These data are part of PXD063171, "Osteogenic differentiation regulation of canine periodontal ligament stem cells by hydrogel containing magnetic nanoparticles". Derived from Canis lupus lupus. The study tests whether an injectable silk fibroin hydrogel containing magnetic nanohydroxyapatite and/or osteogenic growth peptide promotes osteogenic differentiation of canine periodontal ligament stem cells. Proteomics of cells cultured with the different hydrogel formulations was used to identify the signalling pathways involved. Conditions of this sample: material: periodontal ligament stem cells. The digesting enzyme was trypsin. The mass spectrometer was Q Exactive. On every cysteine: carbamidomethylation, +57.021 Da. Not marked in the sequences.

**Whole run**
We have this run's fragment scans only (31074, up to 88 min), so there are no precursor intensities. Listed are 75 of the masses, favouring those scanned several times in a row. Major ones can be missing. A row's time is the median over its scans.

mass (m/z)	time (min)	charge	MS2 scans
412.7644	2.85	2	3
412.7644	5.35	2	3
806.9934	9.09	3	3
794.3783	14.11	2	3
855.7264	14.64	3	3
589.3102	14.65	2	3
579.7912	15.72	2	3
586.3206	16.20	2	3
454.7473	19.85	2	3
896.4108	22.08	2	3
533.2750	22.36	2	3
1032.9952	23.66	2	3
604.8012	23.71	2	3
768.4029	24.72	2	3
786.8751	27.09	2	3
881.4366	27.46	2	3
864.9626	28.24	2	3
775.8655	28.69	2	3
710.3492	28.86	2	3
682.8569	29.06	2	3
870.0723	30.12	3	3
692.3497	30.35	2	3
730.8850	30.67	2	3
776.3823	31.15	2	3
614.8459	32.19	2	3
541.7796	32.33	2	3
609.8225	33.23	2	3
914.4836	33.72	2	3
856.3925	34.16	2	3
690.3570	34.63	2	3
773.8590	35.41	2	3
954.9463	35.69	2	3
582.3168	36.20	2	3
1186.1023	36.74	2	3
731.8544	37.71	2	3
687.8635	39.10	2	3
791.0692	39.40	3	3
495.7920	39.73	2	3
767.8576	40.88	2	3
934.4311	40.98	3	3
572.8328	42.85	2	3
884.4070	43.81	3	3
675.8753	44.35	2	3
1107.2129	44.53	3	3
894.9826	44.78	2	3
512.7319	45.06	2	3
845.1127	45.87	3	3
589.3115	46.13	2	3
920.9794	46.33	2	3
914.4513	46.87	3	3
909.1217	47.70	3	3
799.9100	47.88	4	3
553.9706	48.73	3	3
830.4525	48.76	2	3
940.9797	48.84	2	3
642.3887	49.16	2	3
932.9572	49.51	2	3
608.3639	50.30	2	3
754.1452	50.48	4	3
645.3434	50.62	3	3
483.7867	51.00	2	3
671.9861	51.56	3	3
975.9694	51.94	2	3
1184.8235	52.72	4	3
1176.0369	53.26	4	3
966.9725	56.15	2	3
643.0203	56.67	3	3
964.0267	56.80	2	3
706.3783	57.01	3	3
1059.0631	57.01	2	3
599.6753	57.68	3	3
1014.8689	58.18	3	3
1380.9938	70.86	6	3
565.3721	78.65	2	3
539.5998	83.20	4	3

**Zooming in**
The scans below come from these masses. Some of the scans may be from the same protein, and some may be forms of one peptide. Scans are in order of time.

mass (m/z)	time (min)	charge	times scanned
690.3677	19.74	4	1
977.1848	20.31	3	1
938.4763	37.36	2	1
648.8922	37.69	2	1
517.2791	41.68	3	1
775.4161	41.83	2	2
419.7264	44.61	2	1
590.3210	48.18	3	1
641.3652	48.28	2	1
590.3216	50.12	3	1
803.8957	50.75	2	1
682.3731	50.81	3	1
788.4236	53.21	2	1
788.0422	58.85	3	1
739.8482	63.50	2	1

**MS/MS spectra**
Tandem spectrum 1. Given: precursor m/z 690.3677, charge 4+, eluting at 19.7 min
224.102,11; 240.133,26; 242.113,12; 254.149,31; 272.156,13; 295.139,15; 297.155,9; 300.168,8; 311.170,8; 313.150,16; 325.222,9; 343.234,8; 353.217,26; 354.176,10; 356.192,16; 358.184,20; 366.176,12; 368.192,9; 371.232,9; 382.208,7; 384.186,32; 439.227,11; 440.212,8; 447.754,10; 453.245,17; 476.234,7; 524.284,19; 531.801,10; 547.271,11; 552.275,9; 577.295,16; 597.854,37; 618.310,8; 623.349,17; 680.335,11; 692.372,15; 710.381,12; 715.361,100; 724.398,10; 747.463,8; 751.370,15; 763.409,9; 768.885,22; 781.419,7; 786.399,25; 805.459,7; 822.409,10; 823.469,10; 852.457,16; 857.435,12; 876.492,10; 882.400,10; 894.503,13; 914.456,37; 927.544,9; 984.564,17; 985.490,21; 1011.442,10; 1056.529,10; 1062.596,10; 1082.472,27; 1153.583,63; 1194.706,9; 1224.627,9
Peaks accounted for:
224.10 → internal-PGS-H2O
240.13 → internal-AAP
242.11 → internal-PGS
254.15 → b(3)-H2O
297.16 → internal-AAPG
311.17 → internal-AAPA
313.15 → internal-APGS
343.23 → a(4)
353.22 → b(4)-H2O
354.18 → internal-PAGGA
358.18 → y(7)++
368.19 → internal-PAAGA
371.23 → b(4)
384.19 → internal-PGSAA
439.23 → internal-PAAGAA
440.21 → internal-PAAAE
453.25 → internal-PAGGAV
476.23 → y(4)
547.27 → y(5)
577.30 → y(13)++
618.31 → y(6)
715.36 → y(7)
724.40 → b(9)
768.89 → y(18)++
786.40 → y(8)
805.46 → b(10)-H2O
823.47 → b(10)
857.44 → y(9)
876.49 → b(11)-H2O
894.50 → b(11)
914.46 → y(10)
985.49 → y(11)
1056.53 → y(12)
1062.60 → b(13)-H2O
1153.58 → y(13)
1224.63 → y(14)
Proposed peptide: LASVPAGGAVAVSAAPGSAAPAAGAAPAAAEEK
Probability correct: 99%
Protein: Large ribosomal subunit protein P2 (RPLP2, A0A8C0T941)

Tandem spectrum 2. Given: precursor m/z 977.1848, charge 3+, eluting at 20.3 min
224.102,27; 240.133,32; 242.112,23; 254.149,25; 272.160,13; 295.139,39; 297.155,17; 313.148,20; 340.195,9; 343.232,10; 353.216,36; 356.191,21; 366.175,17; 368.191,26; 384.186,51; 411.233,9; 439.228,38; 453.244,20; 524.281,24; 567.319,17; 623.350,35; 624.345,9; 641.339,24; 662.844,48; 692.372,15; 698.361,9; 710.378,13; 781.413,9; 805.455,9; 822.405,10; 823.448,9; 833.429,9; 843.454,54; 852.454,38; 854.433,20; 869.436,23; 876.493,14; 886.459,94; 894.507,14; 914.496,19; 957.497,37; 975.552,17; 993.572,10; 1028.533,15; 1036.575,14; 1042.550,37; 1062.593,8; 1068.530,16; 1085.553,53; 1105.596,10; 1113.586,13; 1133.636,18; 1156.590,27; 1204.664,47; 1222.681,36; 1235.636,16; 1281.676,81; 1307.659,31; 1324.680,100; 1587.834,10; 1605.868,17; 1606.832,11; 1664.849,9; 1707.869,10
Peaks accounted for:
224.10 → internal-PGS-H2O
240.13 → internal-AAP
242.11 → internal-PGS
254.15 → b(3)-H2O
272.16 → b(3)
297.16 → internal-AAPG
313.15 → internal-APGS
353.22 → b(4)-H2O
368.19 → internal-PAAGA
384.19 → internal-PGSAA
439.23 → internal-PAAGAA
453.24 → internal-PAGGAV
662.84 → y(14)++
698.36 → y(15)++
805.46 → b(10)-H2O
854.43 → y(19)++
869.44 → y(8)-NH3
876.49 → b(11)-H2O
886.46 → y(8)
894.51 → b(11)
957.50 → y(9)
975.55 → b(12)-H2O
993.57 → b(12)
1028.53 → y(10)
1062.59 → b(13)-H2O
1068.53 → y(11)-NH3
1085.55 → y(11)
1133.64 → b(14)-H2O
1156.59 → y(12)
1204.66 → b(15)-H2O
1222.68 → b(15)
1307.66 → y(14)-NH3
1324.68 → y(14)
1587.83 → b(20)-H2O
1707.87 → y(19)
Proposed peptide: LASVPAGGAVAVSAAPGSAAPAAGAAPAAAEEK(+43.01)K
Probability correct: 40%
Protein: Large ribosomal subunit protein P2 (RPLP2, A0A8C0T941), if the peptide is right

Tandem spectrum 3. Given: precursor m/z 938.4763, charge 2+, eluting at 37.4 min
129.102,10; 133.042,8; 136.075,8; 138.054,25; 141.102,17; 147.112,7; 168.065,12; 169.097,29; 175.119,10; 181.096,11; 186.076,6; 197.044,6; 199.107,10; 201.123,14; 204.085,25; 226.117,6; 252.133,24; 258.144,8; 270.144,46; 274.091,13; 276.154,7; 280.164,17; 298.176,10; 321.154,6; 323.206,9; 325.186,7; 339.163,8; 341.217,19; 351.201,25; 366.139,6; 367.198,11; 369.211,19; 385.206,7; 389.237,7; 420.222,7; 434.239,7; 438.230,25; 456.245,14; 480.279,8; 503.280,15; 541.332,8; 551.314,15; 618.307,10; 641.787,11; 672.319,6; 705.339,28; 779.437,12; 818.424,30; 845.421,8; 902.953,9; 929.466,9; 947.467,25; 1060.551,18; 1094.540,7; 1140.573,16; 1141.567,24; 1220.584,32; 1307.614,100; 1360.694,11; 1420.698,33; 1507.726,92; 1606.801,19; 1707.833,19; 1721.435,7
Peaks accounted for:
129.10 → y(1)-H2O
133.04 → Imm-C(cam)
141.10 → a(2)
147.11 → y(1)
169.10 → b(2)
181.10 → internal-PT-H2O
199.11 → internal-PT
201.12 → internal-TV
252.13 → b(3)-H2O
258.14 → y(2)-H2O
270.14 → b(3)
276.15 → y(2)
280.16 → internal-PTV-H2O
298.18 → internal-PTV
341.22 → a(4)
351.20 → b(4)-H2O
369.21 → b(4)
385.21 → internal-PTVS
389.24 → y(3)
438.23 → b(5)-H2O
456.25 → b(5)
503.28 → y(4)
551.31 → b(6)-H2O
618.31 → y(5)
705.34 → y(6)
818.42 → y(7)
845.42 → y(15)-H2O++
902.95 → y(16)++
929.47 → b(9)
947.47 → y(8)
1060.55 → y(9)
1220.58 → y(10)
1307.61 → y(11)
1420.70 → y(12)
1507.73 → y(13)
1606.80 → y(14)
1707.83 → y(15)
Proposed peptide: APTVSISCLELSDNLEK
Probability correct: 99%
Protein: Solute carrier family 30 member 1 (SLC30A1, A0A8C0NB42)

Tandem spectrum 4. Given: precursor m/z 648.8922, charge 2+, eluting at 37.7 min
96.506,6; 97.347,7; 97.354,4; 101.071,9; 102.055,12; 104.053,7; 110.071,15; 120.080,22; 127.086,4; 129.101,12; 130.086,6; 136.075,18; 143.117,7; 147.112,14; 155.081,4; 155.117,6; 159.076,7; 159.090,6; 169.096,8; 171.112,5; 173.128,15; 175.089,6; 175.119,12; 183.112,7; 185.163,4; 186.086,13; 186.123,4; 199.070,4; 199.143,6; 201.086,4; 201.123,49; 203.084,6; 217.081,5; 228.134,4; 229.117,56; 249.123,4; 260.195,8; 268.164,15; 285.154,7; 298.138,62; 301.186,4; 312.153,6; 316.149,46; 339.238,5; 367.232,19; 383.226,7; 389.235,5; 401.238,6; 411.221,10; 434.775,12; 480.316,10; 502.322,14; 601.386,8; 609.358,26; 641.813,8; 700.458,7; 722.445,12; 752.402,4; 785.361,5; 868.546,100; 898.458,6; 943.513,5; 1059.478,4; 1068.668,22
Peaks accounted for:
102.06 → Imm-E
129.10 → y(1)-H2O
130.09 → y(1)-NH3
143.12 → internal-AV-CO
147.11 → y(1)
169.10 → internal-PA
171.11 → internal-AV
199.07 → internal-ES-H2O
199.14 → internal-VV
201.12 → a(2)
217.08 → internal-ES
229.12 → b(2)
260.20 → y(2)
268.16 → internal-PAV
298.14 → b(3)-H2O
316.15 → b(3)
367.23 → internal-PAVV
389.24 → y(3)
411.22 → b(4)-H2O
434.78 → y(8)++
480.32 → internal-PAVVI
502.32 → y(4)
601.39 → y(5)
609.36 → internal-PAVVIE
700.46 → y(6)
868.55 → y(8)
1068.67 → y(10)
Proposed peptide: VESIPAVVIEIK
Probability correct: 99%
Protein: Solute carrier family 30 member 1 (SLC30A1, A0A8C0NB42)

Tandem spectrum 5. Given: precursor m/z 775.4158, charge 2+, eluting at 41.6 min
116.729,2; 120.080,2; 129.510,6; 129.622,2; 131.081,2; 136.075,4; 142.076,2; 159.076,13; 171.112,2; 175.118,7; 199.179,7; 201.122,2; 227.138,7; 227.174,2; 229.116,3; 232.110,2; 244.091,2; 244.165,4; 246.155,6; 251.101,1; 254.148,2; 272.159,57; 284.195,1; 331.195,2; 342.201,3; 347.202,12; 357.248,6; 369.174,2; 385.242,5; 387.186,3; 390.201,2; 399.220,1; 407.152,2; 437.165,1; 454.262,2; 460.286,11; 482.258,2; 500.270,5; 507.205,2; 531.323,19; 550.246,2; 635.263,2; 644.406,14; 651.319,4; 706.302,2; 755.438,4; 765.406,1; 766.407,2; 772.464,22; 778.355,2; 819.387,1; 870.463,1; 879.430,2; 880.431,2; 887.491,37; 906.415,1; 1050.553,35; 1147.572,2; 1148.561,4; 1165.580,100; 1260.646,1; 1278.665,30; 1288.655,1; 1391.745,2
Peaks accounted for:
131.08 → a(2)
136.08 → Imm-Y
159.08 → b(2)
171.11 → internal-GL
175.12 → y(1)
199.18 → internal-LI-CO
201.12 → internal-ID-CO
227.17 → internal-LI
229.12 → internal-ID
244.09 → internal-DQ
244.17 → a(3)
246.16 → y(2)
254.15 → b(3)-H2O
272.16 → b(3)
284.20 → internal-GLI
342.20 → internal-LID
347.20 → y(3)
357.25 → a(4)
385.24 → b(4)
399.22 → internal-GLID
407.15 → internal-YDQ
460.29 → y(4)
482.26 → b(5)-H2O
500.27 → b(5)
507.21 → internal-IDYD
531.32 → y(5)
644.41 → y(6)
755.44 → y(7)-NH3
766.41 → p-H2O++
772.46 → y(7)
778.36 → b(7)
870.46 → y(8)-NH3
887.49 → y(8)
906.42 → b(8)
1050.55 → y(9)
1147.57 → y(10)-H2O
1148.56 → y(10)-NH3
1165.58 → y(10)
1260.65 → y(11)-H2O
1278.67 → y(11)
1391.75 → y(12)
Proposed peptide: TGLIDYDQLALTAR
Probability correct: 99%
Protein: Serine hydroxymethyltransferase (A0A8C0SAU0)

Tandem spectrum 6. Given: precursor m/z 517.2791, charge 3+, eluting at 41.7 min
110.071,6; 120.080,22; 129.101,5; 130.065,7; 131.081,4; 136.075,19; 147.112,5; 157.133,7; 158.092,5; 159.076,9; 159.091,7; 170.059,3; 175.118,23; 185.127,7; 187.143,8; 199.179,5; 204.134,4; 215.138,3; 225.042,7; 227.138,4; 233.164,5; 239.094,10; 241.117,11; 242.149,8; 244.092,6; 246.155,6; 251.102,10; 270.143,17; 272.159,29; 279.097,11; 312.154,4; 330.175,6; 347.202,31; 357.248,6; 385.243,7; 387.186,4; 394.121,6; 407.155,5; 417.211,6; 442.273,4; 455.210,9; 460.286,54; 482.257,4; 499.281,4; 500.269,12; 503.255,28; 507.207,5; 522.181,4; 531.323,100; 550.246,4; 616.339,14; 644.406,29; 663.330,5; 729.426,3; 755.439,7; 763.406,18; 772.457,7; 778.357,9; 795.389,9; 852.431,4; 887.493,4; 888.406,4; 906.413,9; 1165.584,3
Same neutral mass as scan 5, in a different charge state and at about the same time. The peaks in common include that scan's y(2), y(3), y(4), y(5), y(6), y(7), y(8) and y(10).
Peaks accounted for:
131.08 → a(2)
136.08 → Imm-Y
157.13 → internal-LA-CO
158.09 → y(1)-NH3
159.08 → b(2)
175.12 → y(1)
185.13 → internal-LA
187.14 → internal-LT-CO
215.14 → internal-LT
242.15 → internal-QL
244.09 → internal-DQ
246.16 → y(2)
251.10 → internal-DY-CO
272.16 → b(3)
279.10 → internal-DY
330.18 → y(3)-NH3
347.20 → y(3)
357.25 → a(4)
385.24 → b(4)
394.12 → internal-DYD
407.16 → internal-YDQ
442.27 → y(4)-H2O
460.29 → y(4)
482.26 → b(5)-H2O
500.27 → b(5)
507.21 → internal-IDYD
522.18 → internal-DYDQ
531.32 → y(5)
644.41 → y(6)
663.33 → b(6)
755.44 → y(7)-NH3
772.46 → y(7)
778.36 → b(7)
887.49 → y(8)
888.41 → b(8)-H2O
906.41 → b(8)
1165.58 → y(10)
Proposed peptide: TGLIDYDQLALTAR
Probability correct: 99%
Protein: Serine hydroxymethyltransferase (A0A8C0SAU0)

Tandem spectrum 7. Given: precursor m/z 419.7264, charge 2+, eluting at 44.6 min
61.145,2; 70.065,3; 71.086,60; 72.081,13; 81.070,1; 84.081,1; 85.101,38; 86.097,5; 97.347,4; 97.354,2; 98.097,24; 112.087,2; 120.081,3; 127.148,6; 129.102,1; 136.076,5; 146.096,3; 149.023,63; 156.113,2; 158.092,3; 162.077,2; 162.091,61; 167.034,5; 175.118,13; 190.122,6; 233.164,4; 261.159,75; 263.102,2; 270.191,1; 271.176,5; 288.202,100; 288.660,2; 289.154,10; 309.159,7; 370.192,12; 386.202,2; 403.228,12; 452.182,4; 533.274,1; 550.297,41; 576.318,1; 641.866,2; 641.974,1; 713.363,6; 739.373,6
Peaks accounted for: -
Proposed peptide: no confident match

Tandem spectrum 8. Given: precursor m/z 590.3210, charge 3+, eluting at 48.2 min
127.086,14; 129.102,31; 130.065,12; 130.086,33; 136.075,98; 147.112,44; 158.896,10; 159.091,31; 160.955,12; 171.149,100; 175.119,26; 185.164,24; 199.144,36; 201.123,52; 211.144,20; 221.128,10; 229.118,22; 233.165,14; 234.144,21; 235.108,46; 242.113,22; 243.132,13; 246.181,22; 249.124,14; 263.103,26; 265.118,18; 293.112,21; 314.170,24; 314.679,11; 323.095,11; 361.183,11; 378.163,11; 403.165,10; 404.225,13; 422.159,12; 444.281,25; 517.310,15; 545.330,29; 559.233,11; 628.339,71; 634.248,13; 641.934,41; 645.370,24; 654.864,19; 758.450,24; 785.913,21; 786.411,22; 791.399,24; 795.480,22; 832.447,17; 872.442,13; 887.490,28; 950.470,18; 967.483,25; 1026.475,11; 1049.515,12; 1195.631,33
Peaks accounted for:
129.10 → y(1)-H2O
130.09 → y(1)-NH3
147.11 → y(1)
171.15 → a(2)
199.14 → b(2)
246.18 → y(2)
314.17 → b(3)
545.33 → y(5)
654.86 → y(12)++
785.91 → y(14)++
786.41 → y(14)++ isotope
795.48 → y(7)
1195.63 → y(11)
Proposed peptide: VVDFIDEGVHIGLEVK
Probability correct: 99%
Protein: Serine hydroxymethyltransferase (A0A8C0SAU0)

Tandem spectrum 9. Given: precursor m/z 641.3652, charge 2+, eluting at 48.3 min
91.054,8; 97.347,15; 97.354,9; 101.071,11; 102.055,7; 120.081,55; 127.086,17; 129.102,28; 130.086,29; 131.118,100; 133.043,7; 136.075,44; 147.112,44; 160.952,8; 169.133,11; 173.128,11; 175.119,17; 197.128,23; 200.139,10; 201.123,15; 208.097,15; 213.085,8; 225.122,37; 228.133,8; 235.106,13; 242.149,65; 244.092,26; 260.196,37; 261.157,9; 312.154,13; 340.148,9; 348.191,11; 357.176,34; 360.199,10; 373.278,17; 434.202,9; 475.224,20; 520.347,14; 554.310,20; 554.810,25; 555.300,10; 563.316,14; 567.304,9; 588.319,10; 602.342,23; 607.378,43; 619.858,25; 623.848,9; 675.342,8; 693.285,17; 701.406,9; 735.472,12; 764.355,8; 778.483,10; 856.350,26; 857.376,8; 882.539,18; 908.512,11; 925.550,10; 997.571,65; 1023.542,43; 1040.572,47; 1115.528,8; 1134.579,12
Peaks accounted for:
101.07 → Imm-Q
120.08 → Imm-F
129.10 → y(1)-H2O
130.09 → y(1)-NH3
147.11 → y(1)
225.12 → b(2)-NH3
242.15 → b(2)
260.20 → y(2)
340.15 → b(3)-NH3
348.19 → internal-SFL
357.18 → b(3)
373.28 → y(3)
434.20 → internal-DFK(+43.01)
520.35 → y(4)
607.38 → y(5)
675.34 → b(5)
778.48 → y(6)
908.51 → y(7)-NH3
925.55 → y(7)
1023.54 → y(8)-NH3
1040.57 → y(8)
Proposed peptide: LQDFK(+43.01)SFLLK
Probability correct: 90%
Protein: Serine hydroxymethyltransferase (A0A8C0SAU0)

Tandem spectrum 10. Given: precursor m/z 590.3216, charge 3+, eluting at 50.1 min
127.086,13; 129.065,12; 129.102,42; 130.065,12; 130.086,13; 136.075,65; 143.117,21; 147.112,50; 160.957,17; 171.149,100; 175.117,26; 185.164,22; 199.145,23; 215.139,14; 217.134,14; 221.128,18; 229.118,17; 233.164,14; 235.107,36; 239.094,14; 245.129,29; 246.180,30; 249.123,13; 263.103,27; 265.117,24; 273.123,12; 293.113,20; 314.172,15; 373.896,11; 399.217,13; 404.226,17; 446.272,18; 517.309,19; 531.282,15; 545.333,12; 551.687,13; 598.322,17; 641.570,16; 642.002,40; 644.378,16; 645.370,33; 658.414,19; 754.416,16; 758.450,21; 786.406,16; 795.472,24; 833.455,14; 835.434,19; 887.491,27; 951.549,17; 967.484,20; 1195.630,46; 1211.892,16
The same precursor as scan 8, but 2 min later. Shared peaks include that scan's b(2), b(3), y(1), y(2), y(5), y(7) and y(11).
Peaks accounted for:
129.10 → y(1)-H2O
130.09 → y(1)-NH3
147.11 → y(1)
171.15 → a(2)
199.15 → b(2)
246.18 → y(2)
314.17 → b(3)
545.33 → y(5)
598.32 → y(11)++
658.41 → y(6)
795.47 → y(7)
835.43 → y(15)++
951.55 → y(9)
1195.63 → y(11)
Proposed peptide: VVDFIDEGVHIGLEVK
Probability correct: 99%
Protein: Serine hydroxymethyltransferase (A0A8C0SAU0)

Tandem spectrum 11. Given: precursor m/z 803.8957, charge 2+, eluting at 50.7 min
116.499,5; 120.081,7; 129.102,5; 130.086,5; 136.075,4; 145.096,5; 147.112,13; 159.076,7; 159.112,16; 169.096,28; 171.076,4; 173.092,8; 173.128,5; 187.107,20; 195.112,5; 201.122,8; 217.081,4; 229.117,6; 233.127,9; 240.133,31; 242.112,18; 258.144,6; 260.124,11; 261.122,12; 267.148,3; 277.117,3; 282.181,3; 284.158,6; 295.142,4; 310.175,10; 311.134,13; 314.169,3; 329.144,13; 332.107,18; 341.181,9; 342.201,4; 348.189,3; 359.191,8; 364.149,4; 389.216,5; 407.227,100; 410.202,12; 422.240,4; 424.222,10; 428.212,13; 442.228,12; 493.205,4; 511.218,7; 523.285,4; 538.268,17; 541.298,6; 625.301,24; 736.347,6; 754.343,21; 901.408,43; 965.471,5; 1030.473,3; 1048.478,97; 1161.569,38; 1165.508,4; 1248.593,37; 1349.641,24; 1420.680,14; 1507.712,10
Peaks accounted for:
120.08 → Imm-F
129.10 → y(1)-H2O
130.09 → y(1)-NH3
136.08 → Imm-Y
145.10 → internal-AT-CO
147.11 → y(1)
159.08 → internal-SA
159.11 → a(2)
169.10 → b(2)-H2O
173.09 → internal-AT
173.13 → internal-SI-CO
187.11 → b(2)
201.12 → internal-SI
217.08 → internal-ES
233.13 → internal-PY-CO
240.13 → b(3)-H2O
242.11 → internal-SAT-H2O
258.14 → b(3)
260.12 → internal-SAT
261.12 → internal-PY
267.15 → internal-FF-CO
277.12 → internal-FE
295.14 → internal-FF
310.18 → y(2)
341.18 → b(4)-H2O
348.19 → internal-SIF
359.19 → b(4)
364.15 → internal-FES
389.22 → y(3)-H2O
407.23 → y(3)
428.21 → b(5)-H2O
511.22 → internal-FFES
538.27 → y(4)
541.30 → b(6)-H2O
625.30 → y(5)
754.34 → y(6)
901.41 → y(7)
1030.47 → y(8)-H2O
1048.48 → y(8)
1161.57 → y(9)
1248.59 → y(10)
1349.64 → y(11)
1420.68 → y(12)
1507.71 → y(13)
Proposed peptide: VSATSIFFESMPYK
Probability correct: 99%
Protein: Serine hydroxymethyltransferase (A0A8C0SAU0)

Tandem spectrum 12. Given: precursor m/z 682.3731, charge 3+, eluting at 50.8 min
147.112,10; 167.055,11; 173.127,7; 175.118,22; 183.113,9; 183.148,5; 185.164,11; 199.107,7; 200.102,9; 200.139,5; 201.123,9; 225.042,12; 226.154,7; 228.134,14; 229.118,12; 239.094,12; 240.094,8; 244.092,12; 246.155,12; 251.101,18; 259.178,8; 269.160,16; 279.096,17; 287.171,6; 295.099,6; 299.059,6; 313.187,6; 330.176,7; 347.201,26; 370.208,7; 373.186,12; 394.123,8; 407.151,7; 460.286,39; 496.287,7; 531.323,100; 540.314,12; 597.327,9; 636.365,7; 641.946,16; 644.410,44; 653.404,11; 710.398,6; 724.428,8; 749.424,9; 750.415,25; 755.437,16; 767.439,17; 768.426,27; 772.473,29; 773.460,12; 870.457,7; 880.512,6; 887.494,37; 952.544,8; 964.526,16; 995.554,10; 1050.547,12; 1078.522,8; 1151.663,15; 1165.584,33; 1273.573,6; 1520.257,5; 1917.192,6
Relative to scan 5, this peptide measures about 495.28 Da heavier. Recurring here: scan 5's y(3), y(4), y(5), y(6), y(7), y(8), y(9) and y(10). Shifted by that mass: that scan's b(3) to 767.44 (b(7) here), b(4) to 880.51 (b(8) here), b(5) to 995.55 (b(9) here).
Peaks accounted for:
175.12 → y(1)
200.14 → a(2)
201.12 → internal-ID-CO
228.13 → b(2)
229.12 → internal-ID
244.09 → internal-DQ
246.16 → y(2)
251.10 → internal-DY-CO
269.16 → internal-PK(+43.01)
279.10 → internal-DY
313.19 → internal-QLA
330.18 → y(3)-NH3
347.20 → y(3)
370.21 → internal-PK(+43.01)T
394.12 → internal-DYD
460.29 → y(4)
496.29 → b(4)
531.32 → y(5)
540.31 → internal-PK(+43.01)TGL
597.33 → b(5)
644.41 → y(6)
749.42 → b(7)-H2O
750.42 → b(7)-NH3
755.44 → y(7)-NH3
767.44 → b(7)
772.47 → y(7)
870.46 → y(8)-NH3
880.51 → b(8)
887.49 → y(8)
995.55 → b(9)
1050.55 → y(9)
1165.58 → y(10)
Proposed peptide: LNPK(+43.01)TGLIDYDQLALTAR
Probability correct: 90%
Protein: Serine hydroxymethyltransferase (A0A8C0SAU0)

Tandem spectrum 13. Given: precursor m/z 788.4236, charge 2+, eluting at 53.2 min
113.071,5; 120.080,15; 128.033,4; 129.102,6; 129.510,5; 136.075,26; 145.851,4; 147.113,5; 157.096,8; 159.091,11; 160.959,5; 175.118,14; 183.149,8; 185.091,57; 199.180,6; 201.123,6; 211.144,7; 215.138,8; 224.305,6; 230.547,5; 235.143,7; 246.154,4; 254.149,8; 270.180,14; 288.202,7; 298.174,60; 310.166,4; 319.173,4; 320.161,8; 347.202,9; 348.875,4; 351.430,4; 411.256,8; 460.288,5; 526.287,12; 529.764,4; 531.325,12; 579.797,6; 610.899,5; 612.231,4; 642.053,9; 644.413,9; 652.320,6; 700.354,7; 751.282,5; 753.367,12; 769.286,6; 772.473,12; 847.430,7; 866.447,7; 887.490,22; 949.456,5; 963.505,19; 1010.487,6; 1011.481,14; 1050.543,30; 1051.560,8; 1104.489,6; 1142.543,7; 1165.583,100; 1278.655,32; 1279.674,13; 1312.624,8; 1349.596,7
Relative to scan 5, the neutral mass is about 26.02 Da heavier. The peaks in common include scan 5's y(4), y(5), y(6), y(7), y(8), y(9), y(10) and y(11). Shifted by that mass: that scan's b(2) to 185.09, b(3) to 298.17, b(4) to 411.26, b(5) to 526.29.
Peaks accounted for:
136.08 → Imm-Y
157.10 → a(2)
175.12 → y(1)
185.09 → b(2)
215.14 → internal-LT
246.15 → y(2)
270.18 → a(3)
298.17 → b(3)
347.20 → y(3)
411.26 → b(4)
460.29 → y(4)
526.29 → b(5)
531.33 → y(5)
644.41 → y(6)
772.47 → y(7)
887.49 → y(8)
1050.54 → y(9)
1165.58 → y(10)
1278.66 → y(11)
Proposed peptide: (+26.02)-TGLIDYDQLALTAR
Probability correct: 85%
Protein: Serine hydroxymethyltransferase (A0A8C0SAU0)

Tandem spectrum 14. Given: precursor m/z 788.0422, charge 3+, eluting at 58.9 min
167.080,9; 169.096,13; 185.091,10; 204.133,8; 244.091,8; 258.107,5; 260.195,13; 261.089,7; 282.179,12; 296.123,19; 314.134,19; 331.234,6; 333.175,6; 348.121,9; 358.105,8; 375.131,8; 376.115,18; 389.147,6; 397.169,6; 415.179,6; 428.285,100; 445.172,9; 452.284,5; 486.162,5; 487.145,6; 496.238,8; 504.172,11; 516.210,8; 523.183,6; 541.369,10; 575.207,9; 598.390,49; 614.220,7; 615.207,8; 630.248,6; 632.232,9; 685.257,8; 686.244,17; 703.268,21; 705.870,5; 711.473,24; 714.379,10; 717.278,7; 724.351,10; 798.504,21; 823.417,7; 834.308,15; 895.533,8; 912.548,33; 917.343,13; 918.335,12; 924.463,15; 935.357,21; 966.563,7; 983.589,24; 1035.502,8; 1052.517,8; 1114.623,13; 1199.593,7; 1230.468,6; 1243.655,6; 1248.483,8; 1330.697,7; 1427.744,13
Peaks accounted for:
167.08 → internal-PS-H2O
169.10 → internal-PA
185.09 → internal-PS
244.09 → b(2)
258.11 → internal-EQ
260.20 → y(2)
261.09 → internal-ME
282.18 → internal-LPA
296.12 → internal-PSE-H2O
314.13 → internal-PSE
331.23 → y(3)
348.12 → internal-SEM
358.11 → b(3)-NH3
375.13 → b(3)
376.12 → internal-DME
389.15 → internal-MEQ
415.18 → internal-TPSE
428.29 → y(4)
445.17 → internal-PSEM
486.16 → b(4)-H2O
487.15 → b(4)-NH3
504.17 → b(4)
516.21 → internal-PSEMA
541.37 → y(5)
598.39 → y(6)
614.22 → b(5)-H2O
615.21 → b(5)-NH3
630.25 → internal-PSEMAN
632.23 → b(5)
685.26 → b(6)-H2O
686.24 → b(6)-NH3
703.27 → b(6)
705.87 → y(14)-NH3++
711.47 → y(7)
714.38 → y(14)++
798.50 → y(8)
834.31 → b(7)
912.55 → y(9)
917.34 → b(8)-H2O
918.34 → b(8)-NH3
935.36 → b(8)
966.56 → y(10)-NH3
983.59 → y(10)
1114.62 → y(11)
1230.47 → b(11)-H2O
1243.66 → y(12)
1248.48 → b(11)
1330.70 → y(13)
1427.74 → y(14)
Proposed peptide: QDMEQAMTPSEMANSLGLPALK
Probability correct: 99%
Protein: ADP-ribosylation factor-like protein 1 (ARL1, A0A8C0N7W7)

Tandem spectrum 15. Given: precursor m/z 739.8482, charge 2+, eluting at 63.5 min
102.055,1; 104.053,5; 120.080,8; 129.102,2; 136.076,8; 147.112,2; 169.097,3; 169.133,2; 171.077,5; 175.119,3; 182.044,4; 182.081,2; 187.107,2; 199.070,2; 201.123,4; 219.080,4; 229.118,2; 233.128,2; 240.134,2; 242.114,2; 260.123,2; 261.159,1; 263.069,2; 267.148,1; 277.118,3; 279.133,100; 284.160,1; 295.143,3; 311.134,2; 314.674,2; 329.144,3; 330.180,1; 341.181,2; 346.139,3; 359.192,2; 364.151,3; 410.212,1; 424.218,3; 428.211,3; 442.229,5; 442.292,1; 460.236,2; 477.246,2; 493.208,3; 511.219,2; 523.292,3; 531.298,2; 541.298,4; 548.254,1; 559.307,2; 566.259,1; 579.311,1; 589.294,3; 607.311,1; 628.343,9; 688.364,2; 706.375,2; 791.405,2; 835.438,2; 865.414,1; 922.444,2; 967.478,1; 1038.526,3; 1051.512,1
Compared with scan 11, this peptide measures about 128.10 Da lighter. The peaks in common include that scan's b(2) and b(4). Shifted by that mass: scan 11's y(2) to 182.08 (y(1) here), y(3) to 279.13 (y(2) here).
Peaks accounted for:
102.06 → Imm-E
104.05 → Imm-M
120.08 → Imm-F
136.08 → Imm-Y
169.10 → b(2)-H2O
182.08 → y(1)
187.11 → b(2)
201.12 → internal-SI
219.08 → internal-SM
240.13 → b(3)-H2O
242.11 → internal-SAT-H2O
260.12 → internal-SAT
261.16 → internal-IF
267.15 → internal-FF-CO
277.12 → internal-FE
279.13 → y(2)
295.14 → internal-FF
341.18 → b(4)-H2O
346.14 → internal-FES-H2O
359.19 → b(4)
364.15 → internal-FES
428.21 → b(5)-H2O
511.22 → internal-FFES
541.30 → b(6)-H2O
559.31 → b(6)
688.36 → b(7)-H2O
706.38 → b(7)
835.44 → b(8)-H2O
1051.51 → b(10)-H2O
Proposed peptide: VSATSIFFESMPY
Probability correct: 99%
Protein: Serine hydroxymethyltransferase (A0A8C0SAU0)

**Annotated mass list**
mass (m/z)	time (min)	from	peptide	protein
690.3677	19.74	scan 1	LASVPAGGAVAVSAAPGSAAPAAGAAPAAAEEK	RPLP2
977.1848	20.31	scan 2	LASVPAGGAVAVSAAPGSAAPAAGAAPAAAEEK(+43.01)K (only a guess)	RPLP2, if the peptide is right
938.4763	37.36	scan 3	APTVSISCLELSDNLEK	SLC30A1
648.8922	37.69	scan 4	VESIPAVVIEIK	SLC30A1
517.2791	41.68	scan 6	TGLIDYDQLALTAR	Serine hydroxymethyltransferase (A0A8C0SAU0)
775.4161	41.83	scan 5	TGLIDYDQLALTAR	Serine hydroxymethyltransferase (A0A8C0SAU0)
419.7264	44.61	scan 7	unassigned	-
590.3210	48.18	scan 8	VVDFIDEGVHIGLEVK	Serine hydroxymethyltransferase (A0A8C0SAU0)
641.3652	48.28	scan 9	LQDFK(+43.01)SFLLK	Serine hydroxymethyltransferase (A0A8C0SAU0)
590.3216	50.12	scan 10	VVDFIDEGVHIGLEVK	Serine hydroxymethyltransferase (A0A8C0SAU0)
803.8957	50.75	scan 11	VSATSIFFESMPYK	Serine hydroxymethyltransferase (A0A8C0SAU0)
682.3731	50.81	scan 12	LNPK(+43.01)TGLIDYDQLALTAR	Serine hydroxymethyltransferase (A0A8C0SAU0)
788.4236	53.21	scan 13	(+26.02)-TGLIDYDQLALTAR	Serine hydroxymethyltransferase (A0A8C0SAU0)
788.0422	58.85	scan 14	QDMEQAMTPSEMANSLGLPALK	ARL1
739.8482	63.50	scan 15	VSATSIFFESMPY	Serine hydroxymethyltransferase (A0A8C0SAU0)

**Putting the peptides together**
- Scans 3 and 4: 2 peptides of Solute carrier family 30 member 1 (SLC30A1, A0A8C0NB42). These scans cover residues 460-476 and 483-494 of its 505 residues.
- Scans 5, 6, 8, 9, 10, 11, 12, 13 and 15: 6 peptides of Serine hydroxymethyltransferase (A0A8C0SAU0). These scans cover residues 228-259, 489-504 and 510-519 of its 549 residues.